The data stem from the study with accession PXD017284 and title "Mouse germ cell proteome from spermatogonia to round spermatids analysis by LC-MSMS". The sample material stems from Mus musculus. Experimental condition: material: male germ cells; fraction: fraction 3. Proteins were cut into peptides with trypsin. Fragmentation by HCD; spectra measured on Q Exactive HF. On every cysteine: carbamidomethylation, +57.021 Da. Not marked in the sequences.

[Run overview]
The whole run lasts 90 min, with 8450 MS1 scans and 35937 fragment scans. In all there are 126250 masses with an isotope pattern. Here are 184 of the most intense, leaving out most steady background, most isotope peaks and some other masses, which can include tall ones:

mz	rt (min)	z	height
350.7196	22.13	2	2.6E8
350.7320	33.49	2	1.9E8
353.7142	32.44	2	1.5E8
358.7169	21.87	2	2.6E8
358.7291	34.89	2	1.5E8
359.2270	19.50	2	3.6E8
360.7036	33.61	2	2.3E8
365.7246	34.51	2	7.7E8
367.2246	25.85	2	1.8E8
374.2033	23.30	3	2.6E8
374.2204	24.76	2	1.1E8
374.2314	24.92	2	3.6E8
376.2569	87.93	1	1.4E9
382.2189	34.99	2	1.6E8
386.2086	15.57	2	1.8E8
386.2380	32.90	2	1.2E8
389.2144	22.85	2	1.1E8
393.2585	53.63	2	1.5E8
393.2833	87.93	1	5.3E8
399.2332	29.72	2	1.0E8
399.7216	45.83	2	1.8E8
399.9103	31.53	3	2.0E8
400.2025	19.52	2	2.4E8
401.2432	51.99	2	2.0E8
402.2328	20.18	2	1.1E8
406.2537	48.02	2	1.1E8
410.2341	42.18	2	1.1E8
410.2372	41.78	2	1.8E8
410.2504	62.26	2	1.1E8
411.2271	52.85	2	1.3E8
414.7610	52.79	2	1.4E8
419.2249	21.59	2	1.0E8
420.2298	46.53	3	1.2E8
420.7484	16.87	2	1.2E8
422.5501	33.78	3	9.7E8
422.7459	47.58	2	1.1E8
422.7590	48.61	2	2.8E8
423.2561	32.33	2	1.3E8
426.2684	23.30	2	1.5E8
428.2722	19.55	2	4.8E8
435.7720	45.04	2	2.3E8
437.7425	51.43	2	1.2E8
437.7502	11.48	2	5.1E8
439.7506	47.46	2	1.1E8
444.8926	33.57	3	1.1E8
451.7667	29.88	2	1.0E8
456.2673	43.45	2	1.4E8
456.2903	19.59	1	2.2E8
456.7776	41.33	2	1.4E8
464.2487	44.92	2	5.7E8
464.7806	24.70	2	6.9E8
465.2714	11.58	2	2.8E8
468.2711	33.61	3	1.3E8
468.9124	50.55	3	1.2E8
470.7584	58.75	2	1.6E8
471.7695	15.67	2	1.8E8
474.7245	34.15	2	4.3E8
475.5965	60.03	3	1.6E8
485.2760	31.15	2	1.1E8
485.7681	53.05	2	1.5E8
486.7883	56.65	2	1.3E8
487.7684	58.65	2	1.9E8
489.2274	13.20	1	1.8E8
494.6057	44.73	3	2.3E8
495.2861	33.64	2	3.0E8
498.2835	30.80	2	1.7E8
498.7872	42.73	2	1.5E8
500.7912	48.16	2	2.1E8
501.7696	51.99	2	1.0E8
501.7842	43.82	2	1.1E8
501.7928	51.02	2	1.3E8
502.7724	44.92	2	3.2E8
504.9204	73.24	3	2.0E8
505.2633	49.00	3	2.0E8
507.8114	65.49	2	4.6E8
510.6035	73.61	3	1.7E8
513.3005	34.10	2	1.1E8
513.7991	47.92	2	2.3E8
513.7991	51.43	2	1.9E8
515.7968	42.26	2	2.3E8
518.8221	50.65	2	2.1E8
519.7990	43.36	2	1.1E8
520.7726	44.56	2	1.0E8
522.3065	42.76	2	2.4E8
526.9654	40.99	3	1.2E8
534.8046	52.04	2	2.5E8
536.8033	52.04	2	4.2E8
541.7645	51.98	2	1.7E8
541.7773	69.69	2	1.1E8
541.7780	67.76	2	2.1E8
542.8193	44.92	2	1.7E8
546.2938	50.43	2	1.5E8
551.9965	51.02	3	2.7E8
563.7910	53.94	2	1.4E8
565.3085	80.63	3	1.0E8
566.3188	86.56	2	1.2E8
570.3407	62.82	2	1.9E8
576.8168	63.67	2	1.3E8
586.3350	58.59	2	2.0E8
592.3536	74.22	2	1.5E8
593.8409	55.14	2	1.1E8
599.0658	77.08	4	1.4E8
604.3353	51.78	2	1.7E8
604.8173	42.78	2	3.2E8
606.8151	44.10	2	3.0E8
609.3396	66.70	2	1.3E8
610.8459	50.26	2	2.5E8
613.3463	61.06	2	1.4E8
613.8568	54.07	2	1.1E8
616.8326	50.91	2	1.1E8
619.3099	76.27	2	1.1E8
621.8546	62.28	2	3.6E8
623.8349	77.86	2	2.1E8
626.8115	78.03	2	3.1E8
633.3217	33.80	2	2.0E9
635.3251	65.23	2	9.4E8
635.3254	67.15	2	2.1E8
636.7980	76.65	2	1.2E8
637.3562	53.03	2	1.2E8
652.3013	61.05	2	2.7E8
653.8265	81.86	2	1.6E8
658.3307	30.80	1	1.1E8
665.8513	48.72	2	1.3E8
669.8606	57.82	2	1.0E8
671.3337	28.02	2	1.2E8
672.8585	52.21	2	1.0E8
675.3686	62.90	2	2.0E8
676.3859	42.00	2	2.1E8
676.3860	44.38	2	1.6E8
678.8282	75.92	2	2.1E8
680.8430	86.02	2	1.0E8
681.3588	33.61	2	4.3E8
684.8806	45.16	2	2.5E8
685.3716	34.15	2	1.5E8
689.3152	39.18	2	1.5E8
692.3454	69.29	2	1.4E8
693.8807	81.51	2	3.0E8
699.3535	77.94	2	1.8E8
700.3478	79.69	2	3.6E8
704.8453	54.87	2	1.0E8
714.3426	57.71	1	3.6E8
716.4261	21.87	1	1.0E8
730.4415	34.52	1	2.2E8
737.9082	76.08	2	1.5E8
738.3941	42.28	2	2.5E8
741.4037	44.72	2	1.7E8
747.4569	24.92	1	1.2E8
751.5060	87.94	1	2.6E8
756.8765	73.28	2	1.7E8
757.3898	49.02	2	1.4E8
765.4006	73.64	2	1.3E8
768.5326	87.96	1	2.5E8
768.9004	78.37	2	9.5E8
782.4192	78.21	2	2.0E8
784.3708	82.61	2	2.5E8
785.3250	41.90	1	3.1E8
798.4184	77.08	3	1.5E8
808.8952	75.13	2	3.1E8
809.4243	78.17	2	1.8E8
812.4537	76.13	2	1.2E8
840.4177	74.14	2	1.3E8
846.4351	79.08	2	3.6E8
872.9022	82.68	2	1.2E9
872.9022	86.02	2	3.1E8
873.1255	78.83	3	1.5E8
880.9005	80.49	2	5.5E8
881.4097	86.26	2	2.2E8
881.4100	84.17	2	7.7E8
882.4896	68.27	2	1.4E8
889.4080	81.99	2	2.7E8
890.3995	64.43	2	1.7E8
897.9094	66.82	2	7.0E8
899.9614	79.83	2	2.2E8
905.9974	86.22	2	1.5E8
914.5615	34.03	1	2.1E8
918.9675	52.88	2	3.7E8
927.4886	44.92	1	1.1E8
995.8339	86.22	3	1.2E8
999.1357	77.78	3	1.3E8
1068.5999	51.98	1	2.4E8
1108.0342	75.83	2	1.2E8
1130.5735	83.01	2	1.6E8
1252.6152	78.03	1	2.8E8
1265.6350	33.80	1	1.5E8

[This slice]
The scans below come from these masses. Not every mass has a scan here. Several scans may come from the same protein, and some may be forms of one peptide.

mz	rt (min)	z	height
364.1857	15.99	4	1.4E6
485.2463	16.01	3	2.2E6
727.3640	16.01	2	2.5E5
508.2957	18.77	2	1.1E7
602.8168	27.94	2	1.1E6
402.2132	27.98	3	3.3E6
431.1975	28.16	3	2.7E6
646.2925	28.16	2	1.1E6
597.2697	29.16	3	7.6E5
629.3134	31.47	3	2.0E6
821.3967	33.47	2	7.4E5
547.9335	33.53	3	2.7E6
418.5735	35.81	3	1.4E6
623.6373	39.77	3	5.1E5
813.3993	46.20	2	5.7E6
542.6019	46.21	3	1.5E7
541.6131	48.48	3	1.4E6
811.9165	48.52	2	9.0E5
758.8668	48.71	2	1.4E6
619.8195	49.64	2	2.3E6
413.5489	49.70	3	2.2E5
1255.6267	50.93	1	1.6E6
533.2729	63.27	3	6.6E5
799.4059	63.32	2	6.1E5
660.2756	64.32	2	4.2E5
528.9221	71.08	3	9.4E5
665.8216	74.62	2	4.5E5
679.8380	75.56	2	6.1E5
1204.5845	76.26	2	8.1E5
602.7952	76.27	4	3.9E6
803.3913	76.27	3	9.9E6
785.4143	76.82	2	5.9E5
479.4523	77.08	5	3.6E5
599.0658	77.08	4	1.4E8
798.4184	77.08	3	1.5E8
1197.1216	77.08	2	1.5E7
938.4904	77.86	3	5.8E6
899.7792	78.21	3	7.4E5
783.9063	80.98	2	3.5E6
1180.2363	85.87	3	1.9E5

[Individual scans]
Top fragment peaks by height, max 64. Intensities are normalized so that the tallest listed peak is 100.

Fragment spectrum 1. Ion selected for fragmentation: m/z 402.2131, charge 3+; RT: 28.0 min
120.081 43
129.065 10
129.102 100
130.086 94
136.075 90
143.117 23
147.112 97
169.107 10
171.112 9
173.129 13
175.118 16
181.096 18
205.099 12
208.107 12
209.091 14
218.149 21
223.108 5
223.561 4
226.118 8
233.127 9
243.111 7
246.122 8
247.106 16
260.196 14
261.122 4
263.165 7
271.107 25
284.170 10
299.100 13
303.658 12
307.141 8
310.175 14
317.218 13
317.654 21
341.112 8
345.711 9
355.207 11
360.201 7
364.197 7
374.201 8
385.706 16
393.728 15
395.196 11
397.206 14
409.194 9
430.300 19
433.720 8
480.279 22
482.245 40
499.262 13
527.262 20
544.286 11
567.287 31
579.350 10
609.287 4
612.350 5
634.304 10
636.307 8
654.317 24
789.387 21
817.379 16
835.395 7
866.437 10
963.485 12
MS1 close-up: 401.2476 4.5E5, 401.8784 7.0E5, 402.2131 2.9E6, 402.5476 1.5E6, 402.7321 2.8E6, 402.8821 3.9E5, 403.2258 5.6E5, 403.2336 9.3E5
Assignment: AGLPTRPDSYK
Confidence: 99%
Also possible: none close
Protein: WD repeat-containing protein 90 (Wdr90, Q6ZPG2)
Assigned peaks: {"y1+": 147.112, "y2+": 310.175, "y3+": 397.206, "y5+": 609.287, "y7+": 866.437, "y7++": 433.720, "y8+": 963.485, "y8++": 482.245, "b2+": 129.065, "y1-H2O+": 129.102, "y1-NH3+": 130.086, "int PTR": 355.207, "int PTRPD": 567.287, "int PTRPDS": 654.317, "Y immonium": 136.075}

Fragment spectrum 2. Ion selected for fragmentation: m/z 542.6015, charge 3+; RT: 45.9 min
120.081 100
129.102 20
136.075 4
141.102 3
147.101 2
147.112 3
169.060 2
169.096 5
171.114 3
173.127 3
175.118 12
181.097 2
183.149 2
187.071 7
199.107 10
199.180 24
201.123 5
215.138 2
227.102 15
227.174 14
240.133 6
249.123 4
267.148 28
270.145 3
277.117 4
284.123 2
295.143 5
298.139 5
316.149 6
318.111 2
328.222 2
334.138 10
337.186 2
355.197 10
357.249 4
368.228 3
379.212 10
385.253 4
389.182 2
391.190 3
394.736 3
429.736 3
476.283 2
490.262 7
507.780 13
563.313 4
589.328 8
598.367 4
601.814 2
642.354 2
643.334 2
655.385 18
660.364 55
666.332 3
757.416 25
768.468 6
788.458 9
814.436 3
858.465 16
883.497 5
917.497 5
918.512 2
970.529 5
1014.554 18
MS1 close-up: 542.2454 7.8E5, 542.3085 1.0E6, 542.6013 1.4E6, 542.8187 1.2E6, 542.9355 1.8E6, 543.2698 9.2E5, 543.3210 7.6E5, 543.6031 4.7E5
Assignment: FFEGMPEKPSTTVR
Confidence: 99%
Also possible: none close
Protein: DNA mismatch repair protein Msh2 (Msh2, P43247)
Assigned peaks: {"y1+": 175.118, "y4+": 476.283, "y5+": 563.313, "y6+": 660.364, "y7+": 788.458, "y7++": 394.736, "y8+": 917.497, "y9+": 1014.554, "y9++": 507.780, "y11++": 601.814, "y12++": 666.332, "b2+": 295.143, "y6-H2O+": 642.354, "y6-NH3+": 643.334, "a2+": 267.148, "int EG-H2O": 169.060, "int TV-CO": 173.127, "int EG": 187.071, "int PE-CO": 199.107, "int TV": 201.123, "int PE": 227.102, "int FE-CO": 249.123, "int FE": 277.117, "int EGM": 318.111, "int FEG": 334.138, "int PEK-H2O": 337.186, "int PEK": 355.197, "F immonium": 120.081}
Probable second peptide in the scan: LITPAVVSER, charge 2, m/z 542.82; its peaks: b2+ 227.174, b3+ 328.222, y3+ 391.190, y4+ 490.262, y5+ 589.328, y7+ 757.416, y8+ 858.465

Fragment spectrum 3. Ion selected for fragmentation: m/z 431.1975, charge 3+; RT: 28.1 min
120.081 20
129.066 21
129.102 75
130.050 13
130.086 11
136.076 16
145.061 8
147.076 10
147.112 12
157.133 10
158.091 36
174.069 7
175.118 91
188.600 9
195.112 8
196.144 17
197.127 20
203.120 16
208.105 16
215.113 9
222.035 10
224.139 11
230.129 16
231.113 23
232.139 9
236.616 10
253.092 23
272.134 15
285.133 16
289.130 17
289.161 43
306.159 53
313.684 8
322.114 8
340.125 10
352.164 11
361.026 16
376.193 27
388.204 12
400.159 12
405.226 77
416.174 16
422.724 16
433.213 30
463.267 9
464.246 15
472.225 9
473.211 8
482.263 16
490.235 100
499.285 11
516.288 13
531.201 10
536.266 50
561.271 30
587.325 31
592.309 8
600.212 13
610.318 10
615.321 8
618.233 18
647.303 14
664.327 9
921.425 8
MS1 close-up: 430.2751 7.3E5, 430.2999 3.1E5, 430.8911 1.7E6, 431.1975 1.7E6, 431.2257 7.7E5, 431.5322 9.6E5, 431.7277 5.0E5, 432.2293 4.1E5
Assignment: MFHDSLAGGSGGR
Confidence: 99%
Also possible: none close
Protein: Integrator complex subunit 5 (Ints5, Q8CHT3)
Assigned peaks: {"y1+": 175.118, "y2+": 232.139, "y3+": 289.161, "y4+": 376.193, "y4++": 188.600, "y5+": 433.213, "y6+": 490.235, "y7+": 561.271, "b3+": 416.174, "b4+": 531.201, "b5+": 618.233, "y1-NH3+": 158.091, "y2-NH3+": 215.113, "y3-NH3+": 272.134, "y5-H2O++": 208.105, "y6-H2O+": 472.225, "y6-NH3+": 473.211, "y6-H2O++": 236.616, "int HDS-H2O": 322.114, "int HDS": 340.125, "int FHD": 400.159, "F immonium": 120.081}
Probable second peptide in the scan: QLKEQQMVMR, charge 3, m/z 430.89; its peaks: y2+ 306.159, y3+ 405.226, b4+ 499.285, y4+ 536.266, y5+ 664.327, y7+ 921.425

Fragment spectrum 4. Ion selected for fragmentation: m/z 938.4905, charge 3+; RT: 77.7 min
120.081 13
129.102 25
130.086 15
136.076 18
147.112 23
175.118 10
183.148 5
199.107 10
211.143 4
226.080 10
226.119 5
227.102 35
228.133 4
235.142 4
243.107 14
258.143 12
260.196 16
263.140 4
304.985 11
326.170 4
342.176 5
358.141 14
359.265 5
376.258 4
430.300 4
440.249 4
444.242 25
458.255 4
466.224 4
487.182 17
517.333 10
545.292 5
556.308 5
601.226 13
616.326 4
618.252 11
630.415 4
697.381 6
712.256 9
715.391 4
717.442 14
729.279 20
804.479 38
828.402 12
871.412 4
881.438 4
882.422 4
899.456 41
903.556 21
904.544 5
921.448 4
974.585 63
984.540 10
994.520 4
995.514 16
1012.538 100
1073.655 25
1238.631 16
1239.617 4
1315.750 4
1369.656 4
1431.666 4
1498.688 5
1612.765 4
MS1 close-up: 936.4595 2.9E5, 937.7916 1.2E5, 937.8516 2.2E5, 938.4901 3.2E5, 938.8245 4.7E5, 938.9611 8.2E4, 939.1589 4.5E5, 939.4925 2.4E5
Assignment: KGEQINSAALPEMENQVAVSSLSAVIK
Confidence: 99%
Also possible: none close
Protein: DNA mismatch repair protein Msh2 (Msh2, P43247)
Assigned peaks: {"y1+": 147.112, "y2+": 260.196, "y3+": 359.265, "y4+": 430.300, "y5+": 517.333, "y6+": 630.415, "y7+": 717.442, "y8+": 804.479, "y9+": 903.556, "y10+": 974.585, "y11+": 1073.655, "y13+": 1315.750, "b5+": 556.308, "b9+": 899.456, "b10+": 1012.538, "b12+": 1238.631, "b15+": 1612.765, "y1-H2O+": 129.102, "y1-NH3+": 130.086, "b9-H2O+": 881.438, "b9-NH3+": 882.422, "b10-H2O+": 994.520, "b10-NH3+": 995.514, "a10+": 984.540, "int LP-CO": 183.148, "int PE-CO": 199.107, "int LP": 211.143, "int PE": 227.102, "int IN": 228.133, "int NQ": 243.107, "int AVS": 258.143, "int NQV": 342.176, "int PEM": 358.141, "int PEME": 487.182, "int PEMEN": 601.226}

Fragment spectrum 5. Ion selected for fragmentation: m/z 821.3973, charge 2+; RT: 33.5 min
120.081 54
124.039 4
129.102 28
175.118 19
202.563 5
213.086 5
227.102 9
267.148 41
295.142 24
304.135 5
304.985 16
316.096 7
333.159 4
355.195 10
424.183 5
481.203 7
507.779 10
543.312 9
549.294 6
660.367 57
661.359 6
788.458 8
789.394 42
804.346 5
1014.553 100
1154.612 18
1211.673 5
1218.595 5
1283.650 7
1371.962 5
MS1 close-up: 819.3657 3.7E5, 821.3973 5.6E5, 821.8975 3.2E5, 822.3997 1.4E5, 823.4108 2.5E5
Against scan 2, this peptide measures about 16.00 Da heavier. Shared peaks include scan 2's b2+, y1+, y6+, y7+, y9+ and y9++.
Assignment: FFEGM[Oxidation]PEKPSTTVR
Confidence: 99%
Also possible: none close
Protein: DNA mismatch repair protein Msh2 (Msh2, P43247)
Assigned peaks: {"y1+": 175.118, "y6+": 660.367, "y7+": 788.458, "y9+": 1014.553, "y9++": 507.779, "y11+": 1218.595, "b2+": 295.142, "b3+": 424.183, "b4+": 481.203, "y11-CH4SO+": 1154.612, "y12-CH4SO+": 1283.650, "a2+": 267.148, "p-CH4SO++": 789.394, "int PE": 227.102, "int PEK": 355.195, "F immonium": 120.081}

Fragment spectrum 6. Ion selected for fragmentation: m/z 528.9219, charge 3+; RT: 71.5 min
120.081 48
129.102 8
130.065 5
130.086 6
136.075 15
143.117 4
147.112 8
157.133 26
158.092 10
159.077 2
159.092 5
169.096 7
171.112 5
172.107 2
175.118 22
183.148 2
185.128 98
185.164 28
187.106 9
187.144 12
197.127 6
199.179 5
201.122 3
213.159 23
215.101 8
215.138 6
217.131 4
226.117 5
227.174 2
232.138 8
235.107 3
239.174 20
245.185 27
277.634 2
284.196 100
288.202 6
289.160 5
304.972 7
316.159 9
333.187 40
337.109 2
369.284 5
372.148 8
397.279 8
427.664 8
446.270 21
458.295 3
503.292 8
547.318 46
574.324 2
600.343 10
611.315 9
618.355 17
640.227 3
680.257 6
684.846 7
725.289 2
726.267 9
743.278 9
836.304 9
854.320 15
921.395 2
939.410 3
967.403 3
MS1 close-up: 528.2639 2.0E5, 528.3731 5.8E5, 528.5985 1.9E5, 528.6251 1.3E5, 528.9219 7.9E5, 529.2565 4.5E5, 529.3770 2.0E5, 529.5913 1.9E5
Assignment: VDFPQDQLATLTGR and an aluminium ion in place of three protons (+23.958 Da), position not fixed by the fragments
Confidence: 90%
Also possible: none close
Protein: Malate dehydrogenase, mitochondrial (Mdh2, P08249)
Assigned peaks: {"y1+": 175.118, "y2+": 232.138, "y3+": 333.187, "y4+": 446.270, "y5+": 547.318, "y6+": 618.355, "b2+": 215.101, "b6+": 726.267, "b7+": 854.320, "b8+": 967.403, "y1-NH3+": 158.092, "y3-NH3+": 316.159, "y6-H2O+": 600.343, "b7-H2O+": 836.304, "a2+": 187.106, "a8+": 939.410, "F immonium": 120.081}

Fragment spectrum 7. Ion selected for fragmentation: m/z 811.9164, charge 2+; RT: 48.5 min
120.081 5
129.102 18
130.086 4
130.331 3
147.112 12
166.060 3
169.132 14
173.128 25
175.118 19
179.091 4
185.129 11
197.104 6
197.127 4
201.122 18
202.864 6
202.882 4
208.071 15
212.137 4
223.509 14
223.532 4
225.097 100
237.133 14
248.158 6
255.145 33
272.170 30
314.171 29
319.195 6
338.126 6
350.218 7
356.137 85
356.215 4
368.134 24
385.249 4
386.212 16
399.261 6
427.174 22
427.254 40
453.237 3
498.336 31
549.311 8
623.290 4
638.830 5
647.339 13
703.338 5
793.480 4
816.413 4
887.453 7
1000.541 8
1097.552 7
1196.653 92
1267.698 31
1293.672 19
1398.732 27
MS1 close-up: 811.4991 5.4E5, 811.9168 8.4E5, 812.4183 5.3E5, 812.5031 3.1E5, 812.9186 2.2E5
Assignment: SHMAPVLALSTEPNR
Confidence: 98%
Also possible: none close
Protein: WD repeat-containing protein 90 (Wdr90, Q6ZPG2)
Assigned peaks: {"y1+": 175.118, "y3+": 386.212, "y6+": 703.338, "y7+": 816.413, "y8+": 887.453, "y9+": 1000.541, "y11+": 1196.653, "y12+": 1267.698, "y13+": 1398.732, "b2+": 225.097, "b3+": 356.137, "b4+": 427.174, "b6+": 623.290, "b3-H2O+": 338.126, "a2+": 197.104, "int PV-CO": 169.132, "int LS-CO": 173.128, "int LA": 185.129, "int PV": 197.127, "int LS": 201.122}

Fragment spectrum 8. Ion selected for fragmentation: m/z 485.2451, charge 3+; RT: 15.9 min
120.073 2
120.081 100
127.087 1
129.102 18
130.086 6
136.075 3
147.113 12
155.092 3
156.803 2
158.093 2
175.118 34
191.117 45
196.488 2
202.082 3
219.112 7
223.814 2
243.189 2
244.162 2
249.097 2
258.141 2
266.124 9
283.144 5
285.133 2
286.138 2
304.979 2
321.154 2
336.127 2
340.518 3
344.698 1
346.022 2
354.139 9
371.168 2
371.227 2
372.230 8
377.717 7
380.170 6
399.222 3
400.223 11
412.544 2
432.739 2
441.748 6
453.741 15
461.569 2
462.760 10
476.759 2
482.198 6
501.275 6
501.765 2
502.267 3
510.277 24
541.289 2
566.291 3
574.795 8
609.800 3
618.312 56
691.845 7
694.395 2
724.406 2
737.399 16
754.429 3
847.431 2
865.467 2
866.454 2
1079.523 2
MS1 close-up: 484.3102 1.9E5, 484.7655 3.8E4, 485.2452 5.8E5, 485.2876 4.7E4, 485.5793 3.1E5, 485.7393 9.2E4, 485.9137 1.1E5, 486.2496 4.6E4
Assignment: AFSEHQPRPTQR
Confidence: 99%
Also possible: none close
Protein: Aprataxin and PNK-like factor (Aplf, Q9D842)
Assigned peaks: {"y1+": 175.118, "y4+": 501.275, "y6+": 754.429, "y6++": 377.717, "y7++": 441.748, "y8++": 510.277, "y9++": 574.795, "y10++": 618.312, "y10+++": 412.544, "y11++": 691.845, "y11+++": 461.569, "b2+": 219.112, "y1-NH3+": 158.093, "y6-NH3+": 737.399, "y7-NH3+": 865.467, "y7-H2O++": 432.739, "y8-NH3++": 501.765, "y10-NH3++": 609.800, "a2+": 191.117, "int HQ": 266.124, "int SEH-H2O": 336.127, "int SEH": 354.139, "int SEHQ": 482.198, "F immonium": 120.081}

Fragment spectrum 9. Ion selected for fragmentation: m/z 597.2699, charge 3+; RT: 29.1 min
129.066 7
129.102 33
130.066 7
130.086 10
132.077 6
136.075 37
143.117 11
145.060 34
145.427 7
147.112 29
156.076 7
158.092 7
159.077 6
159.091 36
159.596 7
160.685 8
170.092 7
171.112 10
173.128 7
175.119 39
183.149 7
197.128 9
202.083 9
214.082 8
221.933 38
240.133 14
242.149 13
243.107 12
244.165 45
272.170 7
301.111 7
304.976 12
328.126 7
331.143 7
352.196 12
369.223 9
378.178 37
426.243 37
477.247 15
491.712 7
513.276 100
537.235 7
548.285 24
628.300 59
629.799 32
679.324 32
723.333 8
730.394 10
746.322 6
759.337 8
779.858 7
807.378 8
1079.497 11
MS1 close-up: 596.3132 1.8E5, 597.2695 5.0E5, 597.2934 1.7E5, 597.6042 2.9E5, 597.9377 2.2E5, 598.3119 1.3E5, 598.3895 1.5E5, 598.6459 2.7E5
Assignment: no confident match

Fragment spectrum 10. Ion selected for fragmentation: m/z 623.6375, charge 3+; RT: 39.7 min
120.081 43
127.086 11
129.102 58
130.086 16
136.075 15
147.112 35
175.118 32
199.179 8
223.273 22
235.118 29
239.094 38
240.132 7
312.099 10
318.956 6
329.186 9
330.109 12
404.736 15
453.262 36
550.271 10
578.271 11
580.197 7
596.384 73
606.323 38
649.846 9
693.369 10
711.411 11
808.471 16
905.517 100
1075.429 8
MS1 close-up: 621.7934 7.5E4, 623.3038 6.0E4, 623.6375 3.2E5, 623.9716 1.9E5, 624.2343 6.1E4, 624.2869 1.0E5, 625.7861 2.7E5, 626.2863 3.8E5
Assignment: [Gln->pyro-Glu]-QSMGPSGQAHPPPQTLPR
Confidence: 90%
Also possible: none close
Protein: RNA-binding protein 12 (Rbm12, Q8R4X3)
Assigned peaks: {"y1+": 175.118, "y6+": 711.411, "y7+": 808.471, "y7++": 404.736, "y8+": 905.517, "y8++": 453.262, "y12++": 649.846, "y13++": 693.369, "b3+": 330.109, "b3-H2O+": 312.099, "int PSGQAH": 578.271}

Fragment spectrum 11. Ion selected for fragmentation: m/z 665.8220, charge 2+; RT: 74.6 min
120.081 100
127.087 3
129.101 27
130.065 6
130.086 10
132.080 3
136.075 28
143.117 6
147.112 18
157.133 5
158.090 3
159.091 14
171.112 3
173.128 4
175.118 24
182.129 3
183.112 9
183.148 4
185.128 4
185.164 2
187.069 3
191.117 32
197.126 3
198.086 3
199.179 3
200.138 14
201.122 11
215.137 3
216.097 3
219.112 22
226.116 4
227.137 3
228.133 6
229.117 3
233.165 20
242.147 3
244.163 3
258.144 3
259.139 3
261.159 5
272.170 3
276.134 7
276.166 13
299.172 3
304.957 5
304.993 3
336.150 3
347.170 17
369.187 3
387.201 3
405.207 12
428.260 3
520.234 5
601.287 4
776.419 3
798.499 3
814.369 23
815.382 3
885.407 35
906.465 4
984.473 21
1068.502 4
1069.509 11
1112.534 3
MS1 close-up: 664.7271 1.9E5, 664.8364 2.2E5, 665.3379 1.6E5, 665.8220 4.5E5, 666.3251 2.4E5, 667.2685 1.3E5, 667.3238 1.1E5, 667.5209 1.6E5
Assignment: AFQVAFFDETR
Confidence: 99%
Also possible: none close
Protein: WD repeat-containing protein 90 (Wdr90, Q6ZPG2)
Assigned peaks: {"y1+": 175.118, "y2+": 276.166, "y3+": 405.207, "y4+": 520.234, "y6+": 814.369, "y7+": 885.407, "y8+": 984.473, "y9+": 1112.534, "b2+": 219.112, "b3+": 347.170, "y1-NH3+": 158.090, "y2-NH3+": 259.139, "y3-H2O+": 387.201, "a2+": 191.117, "int VA-CO": 143.117, "int VA": 171.112, "int QV-CO": 200.138, "int QV": 228.133, "int FQ": 276.134, "int QVA": 299.172, "F immonium": 120.081}

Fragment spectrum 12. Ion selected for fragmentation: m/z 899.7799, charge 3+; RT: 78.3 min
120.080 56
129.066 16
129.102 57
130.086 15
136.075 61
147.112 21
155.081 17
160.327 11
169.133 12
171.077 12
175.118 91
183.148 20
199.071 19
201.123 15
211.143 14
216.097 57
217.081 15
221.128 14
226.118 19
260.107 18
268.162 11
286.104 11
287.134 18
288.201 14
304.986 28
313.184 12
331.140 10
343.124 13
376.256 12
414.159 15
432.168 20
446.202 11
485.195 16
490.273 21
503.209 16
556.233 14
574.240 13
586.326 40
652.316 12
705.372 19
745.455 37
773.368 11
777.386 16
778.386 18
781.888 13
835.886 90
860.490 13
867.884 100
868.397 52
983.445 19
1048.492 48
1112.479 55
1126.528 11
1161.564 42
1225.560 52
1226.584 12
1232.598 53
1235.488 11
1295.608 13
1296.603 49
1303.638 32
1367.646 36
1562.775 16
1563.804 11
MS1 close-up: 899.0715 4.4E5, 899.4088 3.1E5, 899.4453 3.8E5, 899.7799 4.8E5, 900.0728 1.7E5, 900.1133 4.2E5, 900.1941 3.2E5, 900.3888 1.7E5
Assignment: MAGALVDESLFPAVNTDEHLPNLSR with an M+1 precursor
Confidence: 85%
Also possible: none close
Protein: Microcephalin (Mcph1, Q7TT79)
Assigned peaks: {"y1+": 175.118, "y5+": 586.326, "y11+": 1295.608, "y14+": 1562.775, "y14++": 781.888, "b3+": 260.107, "b4+": 331.140, "b22++": 1161.564, "y14-NH3++": 773.368, "F immonium": 120.080, "y11+ isotope": 1296.603}

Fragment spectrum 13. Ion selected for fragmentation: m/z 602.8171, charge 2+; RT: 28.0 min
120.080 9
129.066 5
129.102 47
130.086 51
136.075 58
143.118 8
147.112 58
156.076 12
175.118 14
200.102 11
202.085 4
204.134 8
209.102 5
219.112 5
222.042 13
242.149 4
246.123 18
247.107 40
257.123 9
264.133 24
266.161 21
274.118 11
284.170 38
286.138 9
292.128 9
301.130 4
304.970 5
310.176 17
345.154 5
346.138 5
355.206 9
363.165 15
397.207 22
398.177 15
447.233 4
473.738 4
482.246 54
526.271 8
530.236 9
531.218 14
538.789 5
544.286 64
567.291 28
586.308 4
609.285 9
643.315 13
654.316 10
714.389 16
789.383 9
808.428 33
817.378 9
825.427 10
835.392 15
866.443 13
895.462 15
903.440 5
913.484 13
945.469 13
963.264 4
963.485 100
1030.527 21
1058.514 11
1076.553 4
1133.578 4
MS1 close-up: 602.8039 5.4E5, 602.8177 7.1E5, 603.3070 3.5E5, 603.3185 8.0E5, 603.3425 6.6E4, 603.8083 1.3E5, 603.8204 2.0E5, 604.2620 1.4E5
The same neutral mass as scan 1, in a different charge state and at about the same time. The peaks in common include that scan's b2+, y1+, y2+, y3+, y5+, y7+, y8+ and y8++.
Assignment: AGLPTRPDSYK
Confidence: 99%
Also possible: none close
Protein: WD repeat-containing protein 90 (Wdr90, Q6ZPG2)
Assigned peaks: {"y1+": 147.112, "y2+": 310.176, "y3+": 397.207, "y5+": 609.285, "y7+": 866.443, "y8+": 963.485, "y8++": 482.246, "y9+": 1076.553, "y9++": 538.789, "y10+": 1133.578, "y10++": 567.291, "b2+": 129.066, "b3+": 242.149, "b8+": 808.428, "b9+": 895.462, "b10+": 1058.514, "y1-H2O+": 129.102, "y1-NH3+": 130.086, "y8-H2O+": 945.469, "y8-NH3++": 473.738, "a10+": 1030.527, "int PTR": 355.206, "int PTRPDS": 654.316, "Y immonium": 136.075}

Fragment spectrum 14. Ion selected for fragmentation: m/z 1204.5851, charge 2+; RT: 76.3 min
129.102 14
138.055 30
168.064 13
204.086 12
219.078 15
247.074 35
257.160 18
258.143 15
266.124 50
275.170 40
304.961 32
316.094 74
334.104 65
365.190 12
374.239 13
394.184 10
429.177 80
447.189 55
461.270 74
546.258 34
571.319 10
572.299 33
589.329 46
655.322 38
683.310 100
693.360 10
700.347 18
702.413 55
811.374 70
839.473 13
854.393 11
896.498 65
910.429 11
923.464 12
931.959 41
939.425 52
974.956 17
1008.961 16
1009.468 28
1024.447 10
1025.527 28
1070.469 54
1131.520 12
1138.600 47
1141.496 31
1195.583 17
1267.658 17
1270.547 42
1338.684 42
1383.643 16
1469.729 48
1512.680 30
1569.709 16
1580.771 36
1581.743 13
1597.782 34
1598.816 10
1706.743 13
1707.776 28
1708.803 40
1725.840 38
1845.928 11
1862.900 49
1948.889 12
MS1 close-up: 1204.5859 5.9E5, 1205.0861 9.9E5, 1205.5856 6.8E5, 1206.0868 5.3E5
Assignment: DMSLVHQQMAELEGHLQSVQK
Confidence: 99%
Also possible: none close
Protein: Golgin subfamily A member 3 (Golga3, P55937)
Assigned peaks: {"y2+": 275.170, "y3+": 374.239, "y4+": 461.270, "y5+": 589.329, "y6+": 702.413, "y7+": 839.473, "y8+": 896.498, "y9+": 1025.527, "y10+": 1138.600, "y11+": 1267.658, "y12+": 1338.684, "y13+": 1469.729, "y14+": 1597.782, "y15+": 1725.840, "y16+": 1862.900, "y16++": 931.959, "b2+": 247.074, "b3+": 334.104, "b4+": 447.189, "b5+": 546.258, "b6+": 683.310, "b7+": 811.374, "b8+": 939.425, "b9+": 1070.469, "b10+": 1141.496, "b11+": 1270.547, "b12+": 1383.643, "b13+": 1512.680, "b14+": 1569.709, "b15+": 1706.743, "b16++": 910.429, "b20++": 1131.520, "y1-H2O+": 129.102, "y2-H2O+": 257.160, "y2-NH3+": 258.143, "y5-H2O+": 571.319, "y5-NH3+": 572.299, "y14-NH3+": 1580.771, "y15-NH3+": 1708.803, "y16-NH3++": 923.464, "b3-H2O+": 316.094, "b4-H2O+": 429.177, "b18-H2O++": 1008.961, "b18-NH3++": 1009.468, "a2+": 219.078, "a6+": 655.322, "p-H2O++": 1195.583, "int HQ": 266.124, "int VHQ": 365.190, "int HQQ": 394.184}

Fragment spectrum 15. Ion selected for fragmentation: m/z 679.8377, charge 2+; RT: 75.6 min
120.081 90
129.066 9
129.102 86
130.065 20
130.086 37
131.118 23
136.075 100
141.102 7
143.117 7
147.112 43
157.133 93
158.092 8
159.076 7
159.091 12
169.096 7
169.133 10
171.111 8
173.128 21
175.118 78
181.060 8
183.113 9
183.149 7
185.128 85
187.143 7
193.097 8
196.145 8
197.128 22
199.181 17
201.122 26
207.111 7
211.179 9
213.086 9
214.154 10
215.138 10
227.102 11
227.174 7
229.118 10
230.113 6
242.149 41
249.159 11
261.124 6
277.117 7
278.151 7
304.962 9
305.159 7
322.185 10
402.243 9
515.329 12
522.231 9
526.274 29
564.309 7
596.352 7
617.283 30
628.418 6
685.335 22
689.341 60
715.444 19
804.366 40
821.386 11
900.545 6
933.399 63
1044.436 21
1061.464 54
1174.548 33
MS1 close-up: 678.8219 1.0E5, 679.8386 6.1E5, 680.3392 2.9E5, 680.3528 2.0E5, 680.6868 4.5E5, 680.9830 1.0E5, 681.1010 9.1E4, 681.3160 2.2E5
Assignment: ALLQEDYGFFR
Confidence: 99%
Also possible: none close
Protein: Solute carrier family 12 member 9 (Slc12a9, Q99MR3)
Assigned peaks: {"y1+": 175.118, "y2+": 322.185, "y4+": 526.274, "y5+": 689.341, "y6+": 804.366, "y7+": 933.399, "y8+": 1061.464, "y9+": 1174.548, "b2+": 185.128, "y1-NH3+": 158.092, "y2-NH3+": 305.159, "y8-NH3+": 1044.436, "y8-H2O++": 522.231, "a2+": 157.133, "int LL-CO": 199.181, "int LQ-CO": 214.154, "int LL": 227.174, "int LQ": 242.149, "F immonium": 120.081, "Y immonium": 136.075}

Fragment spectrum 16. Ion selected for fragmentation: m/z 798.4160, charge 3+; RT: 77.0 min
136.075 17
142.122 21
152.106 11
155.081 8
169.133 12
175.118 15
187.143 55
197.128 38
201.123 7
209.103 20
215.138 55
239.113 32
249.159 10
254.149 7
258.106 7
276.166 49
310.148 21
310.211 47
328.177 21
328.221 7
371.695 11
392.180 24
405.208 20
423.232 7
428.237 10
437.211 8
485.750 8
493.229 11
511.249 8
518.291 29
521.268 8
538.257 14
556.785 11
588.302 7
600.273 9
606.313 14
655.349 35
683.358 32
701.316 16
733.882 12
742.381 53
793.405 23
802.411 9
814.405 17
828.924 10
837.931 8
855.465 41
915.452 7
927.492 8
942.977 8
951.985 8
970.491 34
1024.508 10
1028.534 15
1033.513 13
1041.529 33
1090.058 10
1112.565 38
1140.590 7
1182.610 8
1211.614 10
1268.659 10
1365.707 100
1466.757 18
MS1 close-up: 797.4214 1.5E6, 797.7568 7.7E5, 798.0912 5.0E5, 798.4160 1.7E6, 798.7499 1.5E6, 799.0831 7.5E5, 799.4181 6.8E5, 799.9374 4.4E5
Assignment: LTLYDIAHTPGVAADLSHIETR
Confidence: 99%
Also possible: none close
Protein: Malate dehydrogenase, mitochondrial (Mdh2, P08249)
Assigned peaks: {"y1+": 175.118, "y2+": 276.166, "y3+": 405.208, "y4+": 518.291, "y5+": 655.349, "y5++": 328.177, "y6+": 742.381, "y6++": 371.695, "y7+": 855.465, "y7++": 428.237, "y8+": 970.491, "y8++": 485.750, "y9+": 1041.529, "y9++": 521.268, "y10+": 1112.565, "y10++": 556.785, "y12+": 1268.659, "y13+": 1365.707, "y13++": 683.358, "y14+": 1466.757, "y14++": 733.882, "y15++": 802.411, "y16++": 837.931, "y18++": 951.985, "y19++": 1033.513, "y20++": 1090.058, "y21++": 1140.590, "b2+": 215.138, "b3+": 328.221, "b5+": 606.313, "b8+": 927.492, "b9+": 1028.534, "b11+": 1182.610, "y9-NH3+": 1024.508, "y15-H2O++": 793.405, "y16-H2O++": 828.924, "y18-H2O++": 942.977, "b2-H2O+": 197.128, "b3-H2O+": 310.211, "b5-H2O+": 588.302, "a2+": 187.143, "int PG": 155.081, "int LS": 201.123, "int AH": 209.103, "int HT": 239.113, "int PGV": 254.149, "int AAD": 258.106, "int AHT": 310.148, "int LYD": 392.180, "int IAHT": 423.232, "int DIAH": 437.211, "int TLYD": 493.229, "int PGVAAD": 511.249, "Y immonium": 136.075}

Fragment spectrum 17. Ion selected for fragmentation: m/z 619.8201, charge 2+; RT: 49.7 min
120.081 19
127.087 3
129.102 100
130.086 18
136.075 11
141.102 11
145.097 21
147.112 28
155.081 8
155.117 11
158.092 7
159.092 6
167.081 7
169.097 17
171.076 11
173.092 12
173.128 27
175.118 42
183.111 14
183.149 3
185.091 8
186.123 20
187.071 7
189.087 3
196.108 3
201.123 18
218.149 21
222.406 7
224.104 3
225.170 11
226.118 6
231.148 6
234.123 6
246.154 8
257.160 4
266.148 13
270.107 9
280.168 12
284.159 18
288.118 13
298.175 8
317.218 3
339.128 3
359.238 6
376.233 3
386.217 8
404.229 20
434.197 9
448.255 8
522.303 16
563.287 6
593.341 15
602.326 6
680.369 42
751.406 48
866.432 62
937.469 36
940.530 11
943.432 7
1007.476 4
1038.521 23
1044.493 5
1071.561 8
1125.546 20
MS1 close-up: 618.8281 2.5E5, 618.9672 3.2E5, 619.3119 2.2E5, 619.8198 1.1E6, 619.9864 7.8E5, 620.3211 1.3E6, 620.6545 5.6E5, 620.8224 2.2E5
Assignment: LSTADASAYLAR
Confidence: 99%
Also possible: none close
Protein: NADPH-dependent diflavin oxidoreductase 1 (Ndor1, A2AI05)
Assigned peaks: {"y1+": 175.118, "y2+": 246.154, "y3+": 359.238, "y4+": 522.303, "y5+": 593.341, "y6+": 680.369, "y7+": 751.406, "y8+": 866.432, "y9+": 937.469, "y10+": 1038.521, "y11+": 1125.546, "b2+": 201.123, "y1-NH3+": 158.092, "b2-H2O+": 183.111, "b3-H2O+": 284.159, "a2+": 173.128, "int TA-CO": 145.097, "int TA-H2O": 155.081, "int ST-H2O": 171.076, "int TA": 173.092, "int AD": 187.071, "int ST": 189.087, "int TAD-H2O": 270.107, "int TAD": 288.118, "Y immonium": 136.075}

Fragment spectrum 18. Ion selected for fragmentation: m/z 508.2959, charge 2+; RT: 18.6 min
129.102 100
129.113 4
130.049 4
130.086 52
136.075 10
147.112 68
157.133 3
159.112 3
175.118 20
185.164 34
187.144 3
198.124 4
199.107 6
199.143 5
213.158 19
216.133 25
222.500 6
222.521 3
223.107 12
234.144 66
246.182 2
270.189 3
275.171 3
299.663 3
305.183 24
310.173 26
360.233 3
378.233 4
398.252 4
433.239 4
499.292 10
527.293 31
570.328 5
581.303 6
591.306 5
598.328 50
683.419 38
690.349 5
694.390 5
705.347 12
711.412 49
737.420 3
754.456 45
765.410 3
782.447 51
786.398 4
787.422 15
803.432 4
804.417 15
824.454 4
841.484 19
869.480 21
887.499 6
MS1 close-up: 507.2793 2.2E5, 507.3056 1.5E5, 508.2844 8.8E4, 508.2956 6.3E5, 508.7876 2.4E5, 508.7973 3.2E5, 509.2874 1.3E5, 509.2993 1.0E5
Assignment: RLQEALASK
Confidence: 99%
Also possible: none close
Protein: Golgin subfamily A member 3 (Golga3, P55937)
Assigned peaks: {"y1+": 147.112, "y2+": 234.144, "y3+": 305.183, "b2+": 270.189, "b3+": 398.252, "b4+": 527.293, "b5+": 598.328, "b6+": 711.412, "b7+": 782.447, "b8+": 869.480, "y1-H2O+": 129.102, "y1-NH3+": 130.086, "y2-H2O+": 216.133, "b5-NH3+": 581.303, "b6-NH3+": 694.390, "a1+": 129.113, "a6+": 683.419, "a7+": 754.456, "a8+": 841.484, "p-H2O++": 499.292}

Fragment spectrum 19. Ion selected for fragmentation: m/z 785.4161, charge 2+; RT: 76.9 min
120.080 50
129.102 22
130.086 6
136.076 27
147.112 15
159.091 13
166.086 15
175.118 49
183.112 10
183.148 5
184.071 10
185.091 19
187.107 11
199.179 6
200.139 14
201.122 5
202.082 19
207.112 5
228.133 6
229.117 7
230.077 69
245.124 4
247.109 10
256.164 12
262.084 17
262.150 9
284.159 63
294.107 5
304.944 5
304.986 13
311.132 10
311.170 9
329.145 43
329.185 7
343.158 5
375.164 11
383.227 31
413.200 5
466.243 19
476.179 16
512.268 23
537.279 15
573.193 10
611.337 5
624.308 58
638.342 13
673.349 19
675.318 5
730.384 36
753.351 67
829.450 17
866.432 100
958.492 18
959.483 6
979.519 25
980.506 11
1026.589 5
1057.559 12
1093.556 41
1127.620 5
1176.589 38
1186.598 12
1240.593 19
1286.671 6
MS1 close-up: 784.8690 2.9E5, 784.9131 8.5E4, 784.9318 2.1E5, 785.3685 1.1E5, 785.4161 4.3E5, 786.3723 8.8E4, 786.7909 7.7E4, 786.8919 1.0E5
Assignment: no peptide assigned
Part of the spectrum fits: NDVM[Oxidation]NLLESAGFSR, charge 2, m/z 784.87; its peaks: y1+ 175.118, b2+ 230.077, y2+ 262.150, b3+ 329.145, y4+ 466.243, b4+ 476.179, y5+ 537.279, y6+ 624.308, y7+ 753.351, y8+ 866.432, y9+ 979.519, y11+ 1240.593

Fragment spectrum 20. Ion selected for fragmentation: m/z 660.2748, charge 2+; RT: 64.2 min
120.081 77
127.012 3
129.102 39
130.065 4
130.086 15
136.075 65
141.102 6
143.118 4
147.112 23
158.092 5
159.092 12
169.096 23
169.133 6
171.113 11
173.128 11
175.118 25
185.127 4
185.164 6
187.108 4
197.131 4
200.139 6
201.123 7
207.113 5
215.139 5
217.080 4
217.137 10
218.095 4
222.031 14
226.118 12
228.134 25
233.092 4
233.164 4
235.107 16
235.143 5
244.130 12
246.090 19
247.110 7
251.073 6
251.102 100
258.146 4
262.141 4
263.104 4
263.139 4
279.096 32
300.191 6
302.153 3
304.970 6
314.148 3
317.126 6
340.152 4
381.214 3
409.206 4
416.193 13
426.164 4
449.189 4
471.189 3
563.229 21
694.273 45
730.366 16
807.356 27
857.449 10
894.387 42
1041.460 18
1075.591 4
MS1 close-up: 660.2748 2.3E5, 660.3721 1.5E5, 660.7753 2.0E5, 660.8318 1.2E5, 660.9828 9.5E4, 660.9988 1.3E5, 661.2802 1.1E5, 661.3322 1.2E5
Assignment: DYFSLMNCNR
Confidence: 99%
Also possible: none close
Protein: Iron-sulfur cluster co-chaperone protein HscB (Hscb, Q8K3A0)
Assigned peaks: {"y1+": 175.118, "y3+": 449.189, "y4+": 563.229, "y5+": 694.273, "y6+": 807.356, "y7+": 894.387, "y8+": 1041.460, "b2+": 279.096, "b3+": 426.164, "y1-NH3+": 158.092, "a2+": 251.102, "int SL-CO": 173.128, "int SL": 201.123, "int FS-CO": 207.113, "int MN-CO": 218.095, "int FS": 235.107, "int MN": 246.090, "F immonium": 120.081, "Y immonium": 136.075}

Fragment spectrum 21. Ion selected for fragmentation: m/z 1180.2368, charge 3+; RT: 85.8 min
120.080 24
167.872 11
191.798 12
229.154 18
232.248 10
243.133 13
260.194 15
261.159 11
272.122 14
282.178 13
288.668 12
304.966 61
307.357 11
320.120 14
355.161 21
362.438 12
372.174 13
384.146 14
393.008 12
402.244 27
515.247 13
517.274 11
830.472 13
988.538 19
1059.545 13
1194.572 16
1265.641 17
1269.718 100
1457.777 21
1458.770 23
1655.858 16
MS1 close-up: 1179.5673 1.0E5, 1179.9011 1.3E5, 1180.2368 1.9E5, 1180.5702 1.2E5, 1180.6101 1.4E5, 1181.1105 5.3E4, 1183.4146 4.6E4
Assignment: GNTELFGGEMDGDNETLSIVSTPLASASLLDINR with an M+2 precursor
Confidence: 60%
Also possible: none close
Protein: Integrator complex subunit 5 (Ints5, Q8CHT3), if the peptide is right
Assigned peaks: {"y3+": 402.244, "y4+": 517.274, "y7+": 830.472, "y9+": 988.538, "y12+": 1269.718, "y14+": 1457.777, "b5+": 515.247, "b4-H2O+": 384.146, "int EL": 243.133, "int LF": 261.159, "int PLA": 282.178, "F immonium": 120.080, "y14+ isotope": 1458.770}

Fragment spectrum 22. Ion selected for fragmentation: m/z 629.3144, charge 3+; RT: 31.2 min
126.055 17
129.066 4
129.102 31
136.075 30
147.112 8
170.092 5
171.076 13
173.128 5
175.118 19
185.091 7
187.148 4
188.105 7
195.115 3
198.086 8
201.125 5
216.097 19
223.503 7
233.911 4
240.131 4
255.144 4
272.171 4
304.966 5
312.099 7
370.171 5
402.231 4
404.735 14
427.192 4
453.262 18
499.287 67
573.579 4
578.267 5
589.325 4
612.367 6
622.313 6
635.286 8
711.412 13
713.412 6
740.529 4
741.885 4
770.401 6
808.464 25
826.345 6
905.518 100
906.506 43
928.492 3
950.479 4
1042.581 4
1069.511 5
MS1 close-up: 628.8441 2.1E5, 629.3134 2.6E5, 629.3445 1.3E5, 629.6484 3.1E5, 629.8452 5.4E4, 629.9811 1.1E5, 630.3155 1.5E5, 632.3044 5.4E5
Relative to scan 10, the neutral mass is about 17.03 Da heavier. Recurring here: that scan's y1+, y6+, y7+, y7++, y8+ and y8++.
Assignment: QSMGPSGQAHPPPQTLPR
Confidence: 99%
Also possible: none close
Protein: RNA-binding protein 12 (Rbm12, Q8R4X3)
Assigned peaks: {"y1+": 175.118, "y2+": 272.171, "y6+": 711.412, "y7+": 808.464, "y7++": 404.735, "y8+": 905.518, "y8++": 453.262, "y9+": 1042.581, "y14++": 741.885, "y15++": 770.401, "b2+": 216.097, "y2-NH3+": 255.144, "b2-H2O+": 198.086, "b9-H2O+": 826.345, "a2+": 188.105, "int PS": 185.091, "int PSGQ": 370.171, "int PSGQAH": 578.267}

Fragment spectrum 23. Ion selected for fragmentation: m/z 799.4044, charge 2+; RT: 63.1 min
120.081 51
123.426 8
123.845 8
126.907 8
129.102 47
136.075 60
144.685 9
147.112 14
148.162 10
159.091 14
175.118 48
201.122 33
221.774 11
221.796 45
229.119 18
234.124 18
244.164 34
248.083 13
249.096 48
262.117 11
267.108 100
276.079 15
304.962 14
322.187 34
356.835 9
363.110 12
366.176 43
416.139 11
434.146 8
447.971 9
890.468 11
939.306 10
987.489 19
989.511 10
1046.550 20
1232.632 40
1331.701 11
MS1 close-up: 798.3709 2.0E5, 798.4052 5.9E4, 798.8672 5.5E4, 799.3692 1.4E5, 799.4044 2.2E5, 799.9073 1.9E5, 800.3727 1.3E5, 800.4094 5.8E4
Assignment: EHVWGVLQPVYDR
Confidence: 90%
Also possible: none close
Protein: Mitochondrial coenzyme A diphosphatase NUDT8 (Nudt8, Q9CR24)
Assigned peaks: {"y1+": 175.118, "y7+": 890.468, "y10+": 1232.632, "y11+": 1331.701, "b2+": 267.108, "b3+": 366.176, "b9+": 1046.550, "b2-H2O+": 249.096, "Y immonium": 136.075, "W immonium": 159.091}

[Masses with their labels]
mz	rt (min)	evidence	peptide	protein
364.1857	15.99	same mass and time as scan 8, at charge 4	AFSEHQPRPTQR	Aplf
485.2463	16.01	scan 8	AFSEHQPRPTQR	Aplf
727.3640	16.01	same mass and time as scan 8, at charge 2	AFSEHQPRPTQR	Aplf
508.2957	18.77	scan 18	RLQEALASK	Golga3
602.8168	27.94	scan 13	AGLPTRPDSYK	Wdr90
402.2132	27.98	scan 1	AGLPTRPDSYK	Wdr90
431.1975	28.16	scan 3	MFHDSLAGGSGGR	Ints5
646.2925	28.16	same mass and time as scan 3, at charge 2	MFHDSLAGGSGGR	Ints5
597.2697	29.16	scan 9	unassigned	-
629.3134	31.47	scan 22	QSMGPSGQAHPPPQTLPR	Rbm12
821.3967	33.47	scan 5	FFEGM[Oxidation]PEKPSTTVR	Msh2
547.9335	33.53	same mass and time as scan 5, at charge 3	FFEGM[Oxidation]PEKPSTTVR	Msh2
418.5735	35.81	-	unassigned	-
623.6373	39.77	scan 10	[Gln->pyro-Glu]-QSMGPSGQAHPPPQTLPR	Rbm12
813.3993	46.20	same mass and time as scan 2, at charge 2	FFEGMPEKPSTTVR	Msh2
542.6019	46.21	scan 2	FFEGMPEKPSTTVR	Msh2
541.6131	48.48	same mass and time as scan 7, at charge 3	SHMAPVLALSTEPNR	Wdr90
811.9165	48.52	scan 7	SHMAPVLALSTEPNR	Wdr90
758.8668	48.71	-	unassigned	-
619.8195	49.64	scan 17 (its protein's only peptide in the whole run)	LSTADASAYLAR	Ndor1 (rests on one peptide)
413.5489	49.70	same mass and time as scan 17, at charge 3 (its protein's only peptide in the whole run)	LSTADASAYLAR	Ndor1 (rests on one peptide)
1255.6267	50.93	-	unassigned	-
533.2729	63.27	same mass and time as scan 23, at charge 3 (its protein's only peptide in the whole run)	EHVWGVLQPVYDR	Nudt8 (rests on one peptide)
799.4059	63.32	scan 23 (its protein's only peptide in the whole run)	EHVWGVLQPVYDR	Nudt8 (rests on one peptide)
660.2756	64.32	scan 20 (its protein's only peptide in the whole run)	DYFSLMNCNR	Hscb (rests on one peptide)
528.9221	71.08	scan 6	VDFPQDQLATLTGR, carrying an aluminium ion in place of three protons (+23.958 Da) at an undetermined site	Mdh2
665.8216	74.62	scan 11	AFQVAFFDETR	Wdr90
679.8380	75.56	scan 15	ALLQEDYGFFR	Slc12a9
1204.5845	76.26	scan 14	DMSLVHQQMAELEGHLQSVQK	Golga3
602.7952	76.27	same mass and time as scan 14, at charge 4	DMSLVHQQMAELEGHLQSVQK	Golga3
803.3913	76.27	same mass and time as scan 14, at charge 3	DMSLVHQQMAELEGHLQSVQK	Golga3
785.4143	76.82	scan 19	unassigned	-
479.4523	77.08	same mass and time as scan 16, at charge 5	LTLYDIAHTPGVAADLSHIETR	Mdh2
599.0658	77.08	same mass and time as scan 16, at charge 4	LTLYDIAHTPGVAADLSHIETR	Mdh2
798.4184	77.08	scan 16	LTLYDIAHTPGVAADLSHIETR	Mdh2
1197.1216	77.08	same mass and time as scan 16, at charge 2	LTLYDIAHTPGVAADLSHIETR	Mdh2
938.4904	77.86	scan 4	KGEQINSAALPEMENQVAVSSLSAVIK	Msh2
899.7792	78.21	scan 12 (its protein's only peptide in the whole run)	MAGALVDESLFPAVNTDEHLPNLSR with an M+1 precursor	Mcph1 (rests on one peptide)
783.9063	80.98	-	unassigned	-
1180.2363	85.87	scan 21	GNTELFGGEMDGDNETLSIVSTPLASASLLDINR with an M+2 precursor (uncertain)	Ints5, if the peptide is right

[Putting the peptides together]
- Scans 1, 7, 11 and 13: 3 peptides of WD repeat-containing protein 90 (Wdr90, Q6ZPG2). These scans cover residues 571-581, 760-774 and 1197-1207 of its 1874 residues.
- Scans 2, 4 and 5: 2 peptides of DNA mismatch repair protein Msh2 (Msh2, P43247). These scans cover residues 22-35 and 249-275 of its 935 residues.
- Scans 6 and 16: 2 peptides of Malate dehydrogenase, mitochondrial (Mdh2, P08249). These scans cover residues 53-74 and 216-229 of its 338 residues.
- Scans 14 and 18: 2 peptides of Golgin subfamily A member 3 (Golga3, P55937). These scans cover residues 903-923 and 1005-1013 of its 1487 residues.